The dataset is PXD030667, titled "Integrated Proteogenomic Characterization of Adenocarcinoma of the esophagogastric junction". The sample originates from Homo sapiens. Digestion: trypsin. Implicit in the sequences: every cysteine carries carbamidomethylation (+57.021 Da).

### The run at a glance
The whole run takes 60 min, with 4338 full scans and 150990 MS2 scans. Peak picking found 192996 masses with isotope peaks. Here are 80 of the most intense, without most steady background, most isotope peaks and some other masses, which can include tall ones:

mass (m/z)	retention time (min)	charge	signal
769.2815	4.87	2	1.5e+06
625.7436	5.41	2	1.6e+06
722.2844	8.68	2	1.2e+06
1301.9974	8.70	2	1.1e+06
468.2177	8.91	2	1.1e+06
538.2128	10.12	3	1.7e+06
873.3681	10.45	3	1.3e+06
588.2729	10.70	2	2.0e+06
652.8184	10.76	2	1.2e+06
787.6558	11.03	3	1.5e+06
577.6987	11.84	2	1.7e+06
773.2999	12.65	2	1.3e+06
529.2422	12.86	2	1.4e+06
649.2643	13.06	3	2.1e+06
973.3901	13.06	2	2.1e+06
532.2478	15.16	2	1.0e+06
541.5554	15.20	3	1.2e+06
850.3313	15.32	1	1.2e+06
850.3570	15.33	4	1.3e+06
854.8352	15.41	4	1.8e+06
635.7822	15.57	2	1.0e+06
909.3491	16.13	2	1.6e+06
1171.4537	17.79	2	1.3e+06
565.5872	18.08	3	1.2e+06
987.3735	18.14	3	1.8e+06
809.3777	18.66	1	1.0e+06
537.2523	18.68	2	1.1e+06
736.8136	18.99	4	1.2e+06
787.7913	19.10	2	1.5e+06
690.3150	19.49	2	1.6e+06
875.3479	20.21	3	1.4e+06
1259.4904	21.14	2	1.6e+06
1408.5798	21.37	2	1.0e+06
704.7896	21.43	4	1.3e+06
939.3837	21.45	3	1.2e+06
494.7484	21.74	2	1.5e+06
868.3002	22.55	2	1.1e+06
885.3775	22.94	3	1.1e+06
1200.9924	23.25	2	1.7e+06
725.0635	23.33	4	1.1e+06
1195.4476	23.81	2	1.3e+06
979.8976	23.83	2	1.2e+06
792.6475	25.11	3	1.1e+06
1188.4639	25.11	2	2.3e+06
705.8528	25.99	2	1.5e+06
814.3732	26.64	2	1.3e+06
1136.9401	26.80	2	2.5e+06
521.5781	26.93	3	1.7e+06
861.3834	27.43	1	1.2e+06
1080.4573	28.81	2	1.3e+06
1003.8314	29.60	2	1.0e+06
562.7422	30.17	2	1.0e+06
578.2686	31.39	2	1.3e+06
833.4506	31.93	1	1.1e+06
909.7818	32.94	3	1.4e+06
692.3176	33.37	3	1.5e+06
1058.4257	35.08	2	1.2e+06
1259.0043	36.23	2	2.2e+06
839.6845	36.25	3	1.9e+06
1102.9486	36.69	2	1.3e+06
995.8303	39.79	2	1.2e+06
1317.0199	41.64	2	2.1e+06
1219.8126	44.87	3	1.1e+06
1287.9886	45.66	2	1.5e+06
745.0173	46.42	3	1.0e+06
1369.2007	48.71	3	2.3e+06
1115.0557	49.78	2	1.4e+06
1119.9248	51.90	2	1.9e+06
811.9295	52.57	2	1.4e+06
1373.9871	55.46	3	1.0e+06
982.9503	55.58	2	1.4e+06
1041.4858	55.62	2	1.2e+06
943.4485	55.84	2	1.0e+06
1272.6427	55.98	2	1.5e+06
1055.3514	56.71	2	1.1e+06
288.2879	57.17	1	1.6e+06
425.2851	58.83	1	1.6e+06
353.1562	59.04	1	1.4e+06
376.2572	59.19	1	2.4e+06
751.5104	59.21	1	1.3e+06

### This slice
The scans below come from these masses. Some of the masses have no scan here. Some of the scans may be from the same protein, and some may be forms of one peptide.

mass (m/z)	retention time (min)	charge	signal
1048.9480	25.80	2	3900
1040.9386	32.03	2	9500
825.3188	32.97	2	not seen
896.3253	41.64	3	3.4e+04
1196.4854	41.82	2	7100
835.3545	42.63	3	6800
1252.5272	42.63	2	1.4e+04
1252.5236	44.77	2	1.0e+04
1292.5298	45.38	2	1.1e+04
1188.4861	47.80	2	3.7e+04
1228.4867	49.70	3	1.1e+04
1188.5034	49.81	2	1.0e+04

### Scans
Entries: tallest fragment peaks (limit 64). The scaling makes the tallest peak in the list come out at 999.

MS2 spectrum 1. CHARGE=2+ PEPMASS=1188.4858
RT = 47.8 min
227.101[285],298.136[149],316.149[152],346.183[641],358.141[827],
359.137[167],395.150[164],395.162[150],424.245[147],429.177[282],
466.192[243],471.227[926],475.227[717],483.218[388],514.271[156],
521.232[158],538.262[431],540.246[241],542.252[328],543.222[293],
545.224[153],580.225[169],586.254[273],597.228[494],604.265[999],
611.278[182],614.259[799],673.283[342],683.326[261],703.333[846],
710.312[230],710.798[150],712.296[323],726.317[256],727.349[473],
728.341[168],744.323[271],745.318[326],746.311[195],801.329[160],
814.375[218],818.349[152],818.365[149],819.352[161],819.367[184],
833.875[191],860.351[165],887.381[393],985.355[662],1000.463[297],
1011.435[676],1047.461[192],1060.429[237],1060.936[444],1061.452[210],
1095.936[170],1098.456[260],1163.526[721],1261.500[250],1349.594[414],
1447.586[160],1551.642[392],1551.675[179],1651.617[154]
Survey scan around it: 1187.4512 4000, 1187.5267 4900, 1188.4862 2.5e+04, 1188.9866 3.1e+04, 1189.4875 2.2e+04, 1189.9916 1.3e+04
Peak identities: 227.101 int(PE) | 298.136 int(APE) | 316.149 int(LSD) | 346.183 y3 | 358.141 int(PEM) | 429.177 int(APEM) | 466.192 b5-17 | 471.227 int(PEML) | 475.227 y4 | 483.218 b5 | 586.254 y5-18 | 597.228 b6-17 | 604.265 y5 | 614.259 b6 | 673.283 int(PEMLSD) | 703.333 y6 | 710.312 b7-17 | 727.349 b7 | 801.329 y7-17 | 814.375 b8 | 818.365 y7 | 887.381 y8-98 | 985.355 y8 | 1000.463 y9-98 | 1011.435 y18-98(2+) | 1060.429 y18(2+) | 1060.936 y18(2+) 13C | 1095.936 y19(2+) | 1098.456 y9 | 1163.526 y10-98 | 1261.500 y10 | 1349.594 y12-98 | 1447.586 y12 | 1551.642 y14-98
Matches:
- ANAPEMLSDGEYIS[+79.9663]DVEEGNR (99%)
Source protein: Isoform 2 of Ankyrin-3 (ANK3, Q12955-4)

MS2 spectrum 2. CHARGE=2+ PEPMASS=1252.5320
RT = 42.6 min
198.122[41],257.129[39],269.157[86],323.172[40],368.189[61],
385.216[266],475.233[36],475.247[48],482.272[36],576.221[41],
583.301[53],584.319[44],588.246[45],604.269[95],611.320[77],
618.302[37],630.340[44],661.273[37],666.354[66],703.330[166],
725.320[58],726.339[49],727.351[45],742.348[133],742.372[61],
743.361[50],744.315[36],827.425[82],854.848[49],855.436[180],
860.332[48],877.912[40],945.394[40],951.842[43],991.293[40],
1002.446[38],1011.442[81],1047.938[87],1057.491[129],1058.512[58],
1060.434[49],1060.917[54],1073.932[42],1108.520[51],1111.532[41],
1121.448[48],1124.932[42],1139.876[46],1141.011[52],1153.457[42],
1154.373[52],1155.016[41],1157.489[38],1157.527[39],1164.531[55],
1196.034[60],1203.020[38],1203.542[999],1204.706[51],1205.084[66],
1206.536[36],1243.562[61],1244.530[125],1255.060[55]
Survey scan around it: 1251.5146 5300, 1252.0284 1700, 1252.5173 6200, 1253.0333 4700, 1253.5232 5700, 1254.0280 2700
Against scan 1, the neutral mass is about 128.09 Da heavier. Shared peaks include scan 1's y4, y5, y6 and y18(2+). Moved by the same mass: that scan's b5 to 611.320 (b6 here), b6 to 742.348 (b7 here), b7 to 855.436 (b8 here).
Peak identities: 368.189 b4-17 | 385.216 b4 | 475.233 y4 | 482.272 b5 | 604.269 y5 | 611.320 b6 | 703.330 y6 | 725.320 b7-17 | 742.348 b7 | 855.436 b8 | 1011.442 y18-98(2+) | 1057.491 b10 | 1060.434 y18(2+) | 1203.542 precursor-98(2+) | 1243.562 b12
Matches:
- KANAPEMLSDGEYIS[+79.9663]DVEEGNR (85%)
Source protein: Isoform 2 of Ankyrin-3 (ANK3, Q12955-4)

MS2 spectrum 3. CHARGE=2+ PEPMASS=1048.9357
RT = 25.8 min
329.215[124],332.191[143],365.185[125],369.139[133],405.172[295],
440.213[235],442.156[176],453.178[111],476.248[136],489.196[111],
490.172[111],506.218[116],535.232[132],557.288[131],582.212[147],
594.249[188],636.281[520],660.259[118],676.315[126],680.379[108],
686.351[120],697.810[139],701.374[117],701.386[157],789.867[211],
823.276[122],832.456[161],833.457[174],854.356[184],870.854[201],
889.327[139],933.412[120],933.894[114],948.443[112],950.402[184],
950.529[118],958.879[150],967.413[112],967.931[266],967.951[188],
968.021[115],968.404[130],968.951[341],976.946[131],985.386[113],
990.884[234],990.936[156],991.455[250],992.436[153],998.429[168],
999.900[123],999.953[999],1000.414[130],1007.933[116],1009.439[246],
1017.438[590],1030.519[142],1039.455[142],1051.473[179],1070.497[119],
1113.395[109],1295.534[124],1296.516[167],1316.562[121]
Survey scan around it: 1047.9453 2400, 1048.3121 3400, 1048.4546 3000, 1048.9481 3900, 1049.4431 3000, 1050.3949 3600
Peak identities: 329.215 int(TVK) | 535.232 y5 | 636.281 y6 | 686.351 b6-18 | 697.810 y13-98(2+) | 832.456 b7 | 854.356 y8 | 870.854 y15(2+) | 990.884 y17-17(2+) | 999.953 precursor-98(2+) | 1030.519 b9-98 | 1295.534 y12-98
Matches:
- VQEFTVKS[+79.9663]EDAM[+15.9949]TGDTDK (98%)
Source protein: Isoform 2 of Ankyrin-3 (ANK3, Q12955-4)

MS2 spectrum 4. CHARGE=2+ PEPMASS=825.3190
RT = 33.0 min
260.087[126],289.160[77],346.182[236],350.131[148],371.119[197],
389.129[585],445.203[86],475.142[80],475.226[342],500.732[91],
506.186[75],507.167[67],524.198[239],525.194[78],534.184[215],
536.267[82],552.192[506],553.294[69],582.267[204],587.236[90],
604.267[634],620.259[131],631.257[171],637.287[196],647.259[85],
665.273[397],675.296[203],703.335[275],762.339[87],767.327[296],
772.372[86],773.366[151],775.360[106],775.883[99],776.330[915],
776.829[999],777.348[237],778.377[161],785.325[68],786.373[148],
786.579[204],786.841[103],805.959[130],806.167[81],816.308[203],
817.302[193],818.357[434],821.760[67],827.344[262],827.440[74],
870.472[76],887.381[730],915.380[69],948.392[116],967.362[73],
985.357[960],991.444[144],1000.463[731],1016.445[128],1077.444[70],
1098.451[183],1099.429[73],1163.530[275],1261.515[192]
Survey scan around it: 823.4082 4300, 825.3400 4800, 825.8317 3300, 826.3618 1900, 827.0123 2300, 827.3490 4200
Against scan 1, this peptide measures about 726.33 Da lighter. The peaks in common include that scan's y3, y4, y5, y6, y7, y8, y9 and y10.
Peak identities: 260.087 b3 | 289.160 y2 | 346.182 y3 | 350.131 int(GEY) | 371.119 b4-18 | 389.129 b4 | 475.226 y4 | 500.732 y9-98(2+) | 524.198 a5 | 534.184 b5-18 | 552.192 b5 | 582.267 y10-98(2+) | 587.236 y5-17 | 604.267 y5 | 631.257 y10(2+) | 647.259 b6-18 | 665.273 b6 | 675.296 y12-98(2+) | 703.335 y6 | 776.330 precursor-98(2+) | 776.829 precursor-98(2+) 13C | 816.308 precursor-18(2+) | 818.357 y7 | 887.381 y8-98 | 948.392 b9-98 | 985.357 y8 | 1000.463 y9-98 | 1077.444 b10-98 | 1098.451 y9 | 1163.530 y10-98 | 1261.515 y10
Matches:
- SDGEYIS[+79.9663]DVEEGNR (99%)
Source protein: Isoform 2 of Ankyrin-3 (ANK3, Q12955-4)

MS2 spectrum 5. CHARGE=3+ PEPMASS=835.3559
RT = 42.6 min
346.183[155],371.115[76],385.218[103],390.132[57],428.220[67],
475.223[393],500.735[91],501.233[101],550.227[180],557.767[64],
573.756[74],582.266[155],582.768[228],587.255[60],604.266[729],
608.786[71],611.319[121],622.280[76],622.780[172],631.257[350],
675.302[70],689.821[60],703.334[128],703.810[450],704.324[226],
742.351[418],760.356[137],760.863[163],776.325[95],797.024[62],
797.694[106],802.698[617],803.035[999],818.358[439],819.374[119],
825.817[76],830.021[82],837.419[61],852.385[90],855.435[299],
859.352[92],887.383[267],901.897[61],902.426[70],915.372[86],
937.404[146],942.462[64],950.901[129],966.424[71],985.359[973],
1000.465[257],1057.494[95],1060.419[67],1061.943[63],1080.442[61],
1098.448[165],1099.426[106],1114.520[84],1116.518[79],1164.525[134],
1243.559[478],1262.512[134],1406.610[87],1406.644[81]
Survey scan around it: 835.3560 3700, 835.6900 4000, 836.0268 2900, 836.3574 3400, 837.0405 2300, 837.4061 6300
The same neutral mass as scan 2, at another charge and at about the same time. Recurring here: that scan's b7, b8, b10, b12, y4, y5, y6 and y18(2+).
Peak identities: 346.183 y3 | 385.218 b4 | 428.220 b8(2+) | 475.223 y4 | 500.735 y9-98(2+) | 501.233 y9-98(2+) 13C | 557.767 b11(2+) | 582.266 y10-98(2+) | 604.266 y5 | 611.319 b6 | 622.280 b12(2+) | 631.257 y10(2+) | 675.302 y12-98(2+) | 703.334 y6 | 703.810 b13(2+) | 742.351 b7 | 760.356 b14(2+) | 760.863 b14(2+) 13C | 776.325 y14-98(2+) | 802.698 precursor-98(3+) | 803.035 precursor-98(3+) 13C | 818.358 y7 | 837.419 b8-18 | 852.385 b16-98(2+) | 855.435 b8 | 887.383 y8-98 | 942.462 b9 | 950.901 b17(2+) | 966.424 b18-98(2+) | 985.359 y8 | 1000.465 y9-98 | 1057.494 b10 | 1060.419 y18(2+) | 1080.442 y9-18 | 1098.448 y9 | 1114.520 b11 | 1243.559 b12 | 1406.610 b13
Matches:
- KANAPEMLSDGEYIS[+79.9663]DVEEGNR (99%)
Source protein: Isoform 2 of Ankyrin-3 (ANK3, Q12955-4)

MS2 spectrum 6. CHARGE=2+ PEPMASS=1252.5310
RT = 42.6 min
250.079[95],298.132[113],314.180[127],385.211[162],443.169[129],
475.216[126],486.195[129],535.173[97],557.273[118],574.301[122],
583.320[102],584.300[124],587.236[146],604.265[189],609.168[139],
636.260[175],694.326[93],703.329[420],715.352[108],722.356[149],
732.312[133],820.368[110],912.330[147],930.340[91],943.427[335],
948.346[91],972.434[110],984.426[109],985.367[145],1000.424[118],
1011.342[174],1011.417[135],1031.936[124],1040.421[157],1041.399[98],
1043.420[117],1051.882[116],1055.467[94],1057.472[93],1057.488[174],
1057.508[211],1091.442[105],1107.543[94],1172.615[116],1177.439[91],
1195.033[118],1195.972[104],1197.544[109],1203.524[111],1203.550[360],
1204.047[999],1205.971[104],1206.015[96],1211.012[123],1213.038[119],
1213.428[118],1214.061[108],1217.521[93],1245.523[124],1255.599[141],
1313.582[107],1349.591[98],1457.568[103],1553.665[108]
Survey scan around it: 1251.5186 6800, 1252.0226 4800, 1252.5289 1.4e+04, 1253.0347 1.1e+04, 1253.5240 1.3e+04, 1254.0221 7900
Same neutral mass as scan 5, at another charge and at about the same time. Recurring here: that scan's b4, b10, y4, y5, y6 and y8.
Peak identities: 314.180 b3 | 385.211 b4 | 475.216 y4 | 587.236 y5-17 | 604.265 y5 | 703.329 y6 | 985.367 y8 | 1011.417 y18-98(2+) | 1057.508 b10 | 1203.550 precursor-98(2+) | 1204.047 precursor-98(2+) 13C | 1349.591 y12-98
Matches:
- KANAPEMLSDGEYIS[+79.9663]DVEEGNR (60%)
Source protein: Isoform 2 of Ankyrin-3 (ANK3, Q12955-4), if the peptide is right

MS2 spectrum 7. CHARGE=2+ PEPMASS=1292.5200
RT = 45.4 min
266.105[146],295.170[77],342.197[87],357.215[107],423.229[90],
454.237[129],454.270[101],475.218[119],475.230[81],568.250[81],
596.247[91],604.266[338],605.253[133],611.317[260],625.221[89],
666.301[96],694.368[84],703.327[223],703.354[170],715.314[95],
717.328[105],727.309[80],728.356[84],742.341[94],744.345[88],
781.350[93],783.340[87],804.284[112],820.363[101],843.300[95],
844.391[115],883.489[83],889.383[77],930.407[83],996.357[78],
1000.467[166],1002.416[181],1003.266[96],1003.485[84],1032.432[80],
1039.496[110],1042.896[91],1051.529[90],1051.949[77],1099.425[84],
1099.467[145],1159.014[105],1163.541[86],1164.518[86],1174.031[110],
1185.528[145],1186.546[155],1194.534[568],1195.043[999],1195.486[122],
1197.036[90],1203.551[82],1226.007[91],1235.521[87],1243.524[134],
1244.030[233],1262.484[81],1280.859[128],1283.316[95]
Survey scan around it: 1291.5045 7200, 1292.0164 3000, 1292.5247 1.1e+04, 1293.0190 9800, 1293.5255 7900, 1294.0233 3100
Against scan 2, this peptide measures about 79.98 Da heavier. Recurring here: that scan's b6, b7, y4, y5 and y6.
Peak identities: 475.230 y4 | 604.266 y5 | 611.317 b6 | 703.327 y6 | 742.341 b7 | 1000.467 y9-98 | 1039.496 b10-98 | 1042.896 y17-18(2+) | 1099.467 b20-98(2+) | 1163.541 y10-98 | 1243.524 precursor-98(2+) | 1244.030 precursor-98(2+) 13C
Matches:
- KANAPEMLS[+79.9663]DGEYIS[+79.9663]DVEEGNR (85%)
Source protein: Isoform 2 of Ankyrin-3 (ANK3, Q12955-4)

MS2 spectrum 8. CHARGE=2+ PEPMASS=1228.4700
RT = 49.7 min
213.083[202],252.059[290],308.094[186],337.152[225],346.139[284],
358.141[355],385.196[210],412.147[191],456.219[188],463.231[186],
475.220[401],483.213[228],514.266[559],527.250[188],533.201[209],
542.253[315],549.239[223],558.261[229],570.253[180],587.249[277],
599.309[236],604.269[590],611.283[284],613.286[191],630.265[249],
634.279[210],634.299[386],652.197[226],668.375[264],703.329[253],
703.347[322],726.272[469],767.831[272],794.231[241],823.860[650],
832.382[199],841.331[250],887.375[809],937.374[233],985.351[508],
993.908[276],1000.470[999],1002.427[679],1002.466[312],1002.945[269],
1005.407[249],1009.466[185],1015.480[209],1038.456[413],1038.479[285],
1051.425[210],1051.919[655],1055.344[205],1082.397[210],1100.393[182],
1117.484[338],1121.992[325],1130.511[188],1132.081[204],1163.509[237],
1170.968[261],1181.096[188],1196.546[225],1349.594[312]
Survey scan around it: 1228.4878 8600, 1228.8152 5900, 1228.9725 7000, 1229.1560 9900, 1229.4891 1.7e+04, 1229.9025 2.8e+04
Relative to scan 1, the neutral mass is about 79.97 Da heavier. The peaks in common include scan 1's b5, y4, y5, y6 and y8. Moved by the same mass, divided by the ion's charge: scan 1's y18(2+) to 1100.393.
Peak identities: 337.152 b4-17 | 358.141 int(PEM) | 475.220 y4 | 483.213 b5 | 604.269 y5 | 703.329 y6 | 887.375 y8-98 | 985.351 y8 | 1000.470 y9-98 | 1051.425 y18-98(2+) | 1100.393 y18(2+) | 1163.509 y10-98 | 1349.594 y12-98
Matches:
- ANAPEMLS[+79.9663]DGEYIS[+79.9663]DVEEGNR (90%)
Source protein: Isoform 2 of Ankyrin-3 (ANK3, Q12955-4)

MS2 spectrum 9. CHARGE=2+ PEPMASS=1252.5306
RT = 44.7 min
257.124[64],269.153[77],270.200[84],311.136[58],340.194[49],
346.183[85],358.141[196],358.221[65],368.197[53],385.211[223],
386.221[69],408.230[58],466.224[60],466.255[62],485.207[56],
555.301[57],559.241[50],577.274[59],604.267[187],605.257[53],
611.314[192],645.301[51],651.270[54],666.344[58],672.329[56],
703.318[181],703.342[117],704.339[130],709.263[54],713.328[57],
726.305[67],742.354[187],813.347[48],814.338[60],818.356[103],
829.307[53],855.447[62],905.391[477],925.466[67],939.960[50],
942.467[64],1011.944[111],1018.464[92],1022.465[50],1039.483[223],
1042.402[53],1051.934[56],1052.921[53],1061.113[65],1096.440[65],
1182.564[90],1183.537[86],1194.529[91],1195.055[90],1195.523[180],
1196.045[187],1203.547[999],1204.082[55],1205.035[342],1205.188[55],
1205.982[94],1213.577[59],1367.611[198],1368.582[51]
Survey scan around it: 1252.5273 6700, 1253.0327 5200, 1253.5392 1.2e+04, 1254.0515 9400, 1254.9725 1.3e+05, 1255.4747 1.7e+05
The same neutral mass as scan 5, at another charge, but 2 min later. A modification may sit on another residue here, which would move the fragments between the two sites. Recurring here: that scan's b6, b7, b8, y3, y5, y6 and y7.
Peak identities: 257.124 int(ANA) | 346.183 y3 | 358.141 int(PEM) | 368.197 b4-17 | 604.267 y5 | 611.314 b6 | 703.342 y6 | 742.354 b7 | 818.356 y7 | 855.447 b8 | 905.391 y8 | 1018.464 y9 | 1039.483 b10-98 | 1051.934 y18-17(2+) | 1203.547 precursor-98(2+) | 1367.611 y12
Matches:
- KANAPEMLS[+79.9663]DGEYISDVEEGNR (90%)
Source protein: Isoform 2 of Ankyrin-3 (ANK3, Q12955-4)

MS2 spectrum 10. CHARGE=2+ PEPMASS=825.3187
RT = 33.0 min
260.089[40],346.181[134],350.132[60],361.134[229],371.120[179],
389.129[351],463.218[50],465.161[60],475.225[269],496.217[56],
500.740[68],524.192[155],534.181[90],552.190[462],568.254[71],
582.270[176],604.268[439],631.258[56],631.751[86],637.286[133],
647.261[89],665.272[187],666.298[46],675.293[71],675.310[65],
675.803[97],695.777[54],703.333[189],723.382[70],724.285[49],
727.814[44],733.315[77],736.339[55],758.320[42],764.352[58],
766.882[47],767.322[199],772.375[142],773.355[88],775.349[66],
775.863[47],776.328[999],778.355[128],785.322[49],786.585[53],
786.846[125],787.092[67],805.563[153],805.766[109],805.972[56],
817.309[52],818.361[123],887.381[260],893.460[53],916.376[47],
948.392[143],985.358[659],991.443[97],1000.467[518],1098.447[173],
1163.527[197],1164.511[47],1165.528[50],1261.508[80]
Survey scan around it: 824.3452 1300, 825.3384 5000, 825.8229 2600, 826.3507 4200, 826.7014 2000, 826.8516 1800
Same precursor as scan 4 and at about the same time. The peaks in common include scan 4's y4, y5, y6, y7, y8, y9, y10 and y10(2+).
Peak identities: 260.089 b3 | 346.181 y3 | 350.132 int(GEY) | 361.134 a4 | 371.120 b4-18 | 389.129 b4 | 463.218 int(GEYI) | 465.161 int(DGEY) | 475.225 y4 | 500.740 y9-98(2+) | 534.181 b5-18 | 552.190 b5 | 582.270 y10-98(2+) | 604.268 y5 | 631.258 y10(2+) | 647.261 b6-18 | 665.272 b6 | 675.310 y12-98(2+) | 695.777 y11(2+) | 703.333 y6 | 724.285 y12(2+) | 776.328 precursor-98(2+) | 818.361 y7 | 887.381 y8-98 | 948.392 b9-98 | 985.358 y8 | 1000.467 y9-98 | 1098.447 y9 | 1163.527 y10-98 | 1261.508 y10
Matches:
- SDGEYIS[+79.9663]DVEEGNR (99%)
Source protein: Isoform 2 of Ankyrin-3 (ANK3, Q12955-4)

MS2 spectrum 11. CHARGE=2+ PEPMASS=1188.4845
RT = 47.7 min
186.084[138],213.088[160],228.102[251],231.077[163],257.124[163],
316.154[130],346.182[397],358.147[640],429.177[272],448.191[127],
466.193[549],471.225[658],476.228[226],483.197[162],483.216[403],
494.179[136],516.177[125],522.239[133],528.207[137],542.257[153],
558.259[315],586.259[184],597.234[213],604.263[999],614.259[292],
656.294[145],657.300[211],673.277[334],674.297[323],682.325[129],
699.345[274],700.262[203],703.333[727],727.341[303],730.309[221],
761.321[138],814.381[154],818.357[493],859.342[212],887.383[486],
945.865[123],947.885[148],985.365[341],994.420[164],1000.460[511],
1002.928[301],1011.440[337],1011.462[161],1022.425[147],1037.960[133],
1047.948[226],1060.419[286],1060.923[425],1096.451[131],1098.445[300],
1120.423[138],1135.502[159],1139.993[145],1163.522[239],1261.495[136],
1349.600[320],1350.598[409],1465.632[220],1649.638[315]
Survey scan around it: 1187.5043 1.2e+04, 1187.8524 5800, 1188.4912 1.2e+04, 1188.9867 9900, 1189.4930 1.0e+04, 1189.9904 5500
The same precursor as scan 1 and at about the same time. Recurring here: scan 1's y3, y5, y6, y7, y8, y9, y10 and y18(2+).
Peak identities: 186.084 b2 | 257.124 b3 | 346.182 y3 | 429.177 int(APEM) | 466.193 b5-17 | 471.225 int(PEML) | 483.216 b5 | 558.259 int(PEMLS) | 586.259 y5-18 | 597.234 b6-17 | 604.263 y5 | 614.259 b6 | 699.345 a7 | 703.333 y6 | 727.341 b7 | 814.381 b8 | 818.357 y7 | 887.383 y8-98 | 985.365 y8 | 1000.460 y9-98 | 1011.440 y18-98(2+) | 1060.419 y18(2+) | 1060.923 y18(2+) 13C | 1098.445 y9 | 1163.522 y10-98 | 1261.495 y10 | 1349.600 y12-98 | 1350.598 y12-98 13C | 1649.638 y14
Matches:
- ANAPEMLSDGEYIS[+79.9663]DVEEGNR (99%)
Source protein: Isoform 2 of Ankyrin-3 (ANK3, Q12955-4)

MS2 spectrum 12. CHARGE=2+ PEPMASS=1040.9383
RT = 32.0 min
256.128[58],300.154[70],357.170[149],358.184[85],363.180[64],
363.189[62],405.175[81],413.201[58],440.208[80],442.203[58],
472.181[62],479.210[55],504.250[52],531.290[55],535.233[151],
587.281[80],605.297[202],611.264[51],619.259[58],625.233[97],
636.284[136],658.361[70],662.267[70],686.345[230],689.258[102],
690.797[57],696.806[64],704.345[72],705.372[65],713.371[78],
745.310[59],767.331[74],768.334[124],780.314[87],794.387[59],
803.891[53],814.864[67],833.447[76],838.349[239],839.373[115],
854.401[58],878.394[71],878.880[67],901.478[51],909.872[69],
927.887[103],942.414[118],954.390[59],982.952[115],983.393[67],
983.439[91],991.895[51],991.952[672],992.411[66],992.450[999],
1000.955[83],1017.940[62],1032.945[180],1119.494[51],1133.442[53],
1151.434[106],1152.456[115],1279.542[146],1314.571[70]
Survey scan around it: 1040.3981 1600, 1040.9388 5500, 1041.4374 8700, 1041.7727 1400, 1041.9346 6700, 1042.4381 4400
Compared with scan 3, this peptide measures about 15.99 Da lighter. Recurring here: scan 3's y5 and y6. Shifted by that mass: scan 3's y8 to 838.349.
Peak identities: 357.170 b3 | 363.189 y3 | 405.175 int(QEF) | 504.250 b4 | 535.233 y5 | 587.281 b5-18 | 605.297 b5 | 619.259 y6-17 | 636.284 y6 | 686.345 b6-18 | 689.258 y12(2+) | 767.331 y7 | 780.314 y14-18(2+) | 838.349 y8 | 878.394 y16-98(2+) | 901.478 b8-98 | 942.414 y17-98(2+) | 991.952 precursor-98(2+) | 992.450 precursor-98(2+) 13C | 1151.434 y11-98 | 1279.542 y12-98 | 1314.571 b11
Matches:
- VQEFTVKS[+79.9663]EDAMTGDTDK (99%)
Source protein: Isoform 2 of Ankyrin-3 (ANK3, Q12955-4)

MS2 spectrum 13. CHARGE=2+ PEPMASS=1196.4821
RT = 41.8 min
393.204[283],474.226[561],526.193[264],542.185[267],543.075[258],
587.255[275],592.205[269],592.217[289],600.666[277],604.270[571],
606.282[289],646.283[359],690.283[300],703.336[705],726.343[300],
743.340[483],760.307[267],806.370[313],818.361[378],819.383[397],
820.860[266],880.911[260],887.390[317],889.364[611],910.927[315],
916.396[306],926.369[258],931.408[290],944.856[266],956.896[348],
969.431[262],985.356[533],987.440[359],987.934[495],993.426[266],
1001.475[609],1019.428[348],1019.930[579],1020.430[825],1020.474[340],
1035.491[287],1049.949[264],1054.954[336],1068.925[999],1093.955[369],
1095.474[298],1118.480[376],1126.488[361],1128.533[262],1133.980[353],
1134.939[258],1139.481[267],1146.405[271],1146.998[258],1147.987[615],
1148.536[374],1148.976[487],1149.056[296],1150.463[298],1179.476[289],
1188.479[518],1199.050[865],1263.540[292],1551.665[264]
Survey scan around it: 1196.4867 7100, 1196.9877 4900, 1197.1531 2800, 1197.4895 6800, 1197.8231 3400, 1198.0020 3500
Against scan 1, this peptide measures about 15.99 Da heavier. Recurring here: that scan's y5, y6, y7 and y8. Moved by the same mass: that scan's b7 to 743.340.
Peak identities: 604.270 y5 | 703.336 y6 | 743.340 b7 | 818.361 y7 | 887.390 y8-98 | 985.356 y8 | 1019.428 y18-98(2+) | 1019.930 y18-98(2+) 13C | 1020.430 y18-98(2+) 13C2 | 1054.954 y19-98(2+) | 1551.665 y14-98
Matches:
- ANAPEM[+15.9949]LSDGEYIS[+79.9663]DVEEGNR (90%)
Source protein: Isoform 2 of Ankyrin-3 (ANK3, Q12955-4)

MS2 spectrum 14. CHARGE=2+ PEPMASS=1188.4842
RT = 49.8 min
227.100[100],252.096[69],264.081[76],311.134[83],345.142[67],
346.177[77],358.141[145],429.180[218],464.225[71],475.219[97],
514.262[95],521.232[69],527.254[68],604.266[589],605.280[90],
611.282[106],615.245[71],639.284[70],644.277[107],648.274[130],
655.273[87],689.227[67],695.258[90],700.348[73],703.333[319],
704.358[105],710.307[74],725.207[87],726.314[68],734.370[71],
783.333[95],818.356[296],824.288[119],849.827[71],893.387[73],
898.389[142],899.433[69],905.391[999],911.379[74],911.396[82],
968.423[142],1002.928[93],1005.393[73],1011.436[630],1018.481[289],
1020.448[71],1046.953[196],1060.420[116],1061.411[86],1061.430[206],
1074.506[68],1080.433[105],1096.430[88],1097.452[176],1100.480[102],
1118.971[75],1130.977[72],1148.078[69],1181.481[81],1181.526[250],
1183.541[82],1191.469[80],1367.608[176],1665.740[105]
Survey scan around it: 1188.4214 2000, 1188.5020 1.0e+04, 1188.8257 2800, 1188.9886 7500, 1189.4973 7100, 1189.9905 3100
Same precursor as scan 11, but 2 min later. A modification may sit on another residue here, which would move the fragments between the two sites. Shared peaks include scan 11's y3, y5, y6, y7 and y18(2+).
Peak identities: 227.100 int(PE) | 346.177 y3 | 358.141 int(PEM) | 429.180 int(APEM) | 475.219 y4 | 604.266 y5 | 703.333 y6 | 710.307 b7-17 | 818.356 y7 | 898.389 y16-98(2+) | 905.391 y8 | 911.396 b9-98 | 968.423 b10-98 | 1011.436 y18-98(2+) | 1018.481 y9 | 1046.953 y19-98(2+) | 1060.420 y18(2+) | 1097.452 b11-98 | 1181.526 y10 | 1367.608 y12
Matches:
- ANAPEMLS[+79.9663]DGEYISDVEEGNR (99%)
Source protein: Isoform 2 of Ankyrin-3 (ANK3, Q12955-4)

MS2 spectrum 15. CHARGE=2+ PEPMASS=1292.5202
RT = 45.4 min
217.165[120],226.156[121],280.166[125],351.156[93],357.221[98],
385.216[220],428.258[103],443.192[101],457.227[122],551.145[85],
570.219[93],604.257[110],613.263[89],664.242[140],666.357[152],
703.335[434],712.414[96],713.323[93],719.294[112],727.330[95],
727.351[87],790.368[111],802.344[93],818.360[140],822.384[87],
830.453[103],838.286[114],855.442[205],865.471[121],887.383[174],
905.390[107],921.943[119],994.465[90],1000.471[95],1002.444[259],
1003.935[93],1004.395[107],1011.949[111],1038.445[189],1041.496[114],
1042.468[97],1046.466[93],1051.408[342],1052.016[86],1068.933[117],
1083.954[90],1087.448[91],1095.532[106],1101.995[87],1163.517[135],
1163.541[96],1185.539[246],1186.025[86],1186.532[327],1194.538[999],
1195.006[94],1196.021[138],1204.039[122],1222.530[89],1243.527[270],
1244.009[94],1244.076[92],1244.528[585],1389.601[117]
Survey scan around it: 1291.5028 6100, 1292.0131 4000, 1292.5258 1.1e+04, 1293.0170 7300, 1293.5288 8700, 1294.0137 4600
Compared with scan 2, the neutral mass is about 79.98 Da heavier. Shared peaks include that scan's b4, b8, y5 and y6.
Peak identities: 357.221 a4 | 385.216 b4 | 604.257 y5 | 703.335 y6 | 818.360 y7 | 855.442 b8 | 887.383 y8-98 | 1000.471 y9-98 | 1051.408 y18-98(2+) | 1163.541 y10-98 | 1243.527 precursor-98(2+)
Matches:
- KANAPEMLS[+79.9663]DGEYIS[+79.9663]DVEEGNR (85%)
Source protein: Isoform 2 of Ankyrin-3 (ANK3, Q12955-4)

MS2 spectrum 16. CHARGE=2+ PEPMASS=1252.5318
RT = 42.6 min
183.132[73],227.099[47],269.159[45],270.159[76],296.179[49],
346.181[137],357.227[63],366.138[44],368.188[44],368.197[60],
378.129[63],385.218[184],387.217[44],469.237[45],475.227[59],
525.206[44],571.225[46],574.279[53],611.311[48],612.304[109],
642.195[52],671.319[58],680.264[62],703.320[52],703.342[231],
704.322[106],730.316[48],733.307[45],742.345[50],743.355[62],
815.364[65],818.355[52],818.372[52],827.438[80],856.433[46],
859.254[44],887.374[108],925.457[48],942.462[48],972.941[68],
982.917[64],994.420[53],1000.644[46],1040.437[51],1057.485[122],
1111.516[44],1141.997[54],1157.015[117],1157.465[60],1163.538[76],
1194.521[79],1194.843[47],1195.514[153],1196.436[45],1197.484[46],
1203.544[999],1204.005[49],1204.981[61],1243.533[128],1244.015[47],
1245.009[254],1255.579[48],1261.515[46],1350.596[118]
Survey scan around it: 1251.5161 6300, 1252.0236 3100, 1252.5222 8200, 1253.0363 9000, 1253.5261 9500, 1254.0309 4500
Same precursor as scan 2 and at about the same time. The peaks in common include that scan's b4, b6, b7, b10, y4 and y6.
Peak identities: 346.181 y3 | 368.197 b4-17 | 385.218 b4 | 475.227 y4 | 611.311 b6 | 703.342 y6 | 742.345 b7 | 818.372 y7 | 887.374 y8-98 | 925.457 b9-17 | 942.462 b9 | 1057.485 b10 | 1163.538 y10-98 | 1203.544 precursor-98(2+) | 1243.533 precursor-18(2+) | 1244.015 precursor-17(2+) | 1261.515 y10
Matches:
- KANAPEMLSDGEYIS[+79.9663]DVEEGNR (98%)
Source protein: Isoform 2 of Ankyrin-3 (ANK3, Q12955-4)

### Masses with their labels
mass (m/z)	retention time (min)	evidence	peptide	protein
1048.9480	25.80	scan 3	VQEFTVKS[+79.9663]EDAM[+15.9949]TGDTDK	ANK3
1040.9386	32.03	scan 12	VQEFTVKS[+79.9663]EDAMTGDTDK	ANK3
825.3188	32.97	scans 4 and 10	SDGEYIS[+79.9663]DVEEGNR	ANK3
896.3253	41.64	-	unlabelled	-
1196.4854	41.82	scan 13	ANAPEM[+15.9949]LSDGEYIS[+79.9663]DVEEGNR	ANK3
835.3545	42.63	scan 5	KANAPEMLSDGEYIS[+79.9663]DVEEGNR	ANK3
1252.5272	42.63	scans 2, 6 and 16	KANAPEMLSDGEYIS[+79.9663]DVEEGNR	ANK3
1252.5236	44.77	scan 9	KANAPEMLS[+79.9663]DGEYISDVEEGNR	ANK3
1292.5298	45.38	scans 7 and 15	KANAPEMLS[+79.9663]DGEYIS[+79.9663]DVEEGNR	ANK3
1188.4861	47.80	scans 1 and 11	ANAPEMLSDGEYIS[+79.9663]DVEEGNR	ANK3
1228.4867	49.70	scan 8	ANAPEMLS[+79.9663]DGEYIS[+79.9663]DVEEGNR	ANK3
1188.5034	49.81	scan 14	ANAPEMLS[+79.9663]DGEYISDVEEGNR	ANK3

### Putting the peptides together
- Scans 1, 2, 3, 4, 5, 7, 8, 9, 10, 11, 12, 13, 14, 15 and 16: 4 peptides of Isoform 2 of Ankyrin-3 (ANK3, Q12955-4). These scans cover residues 836-857 and 866-883 of its 1868 residues. Scan 6 may belong here too.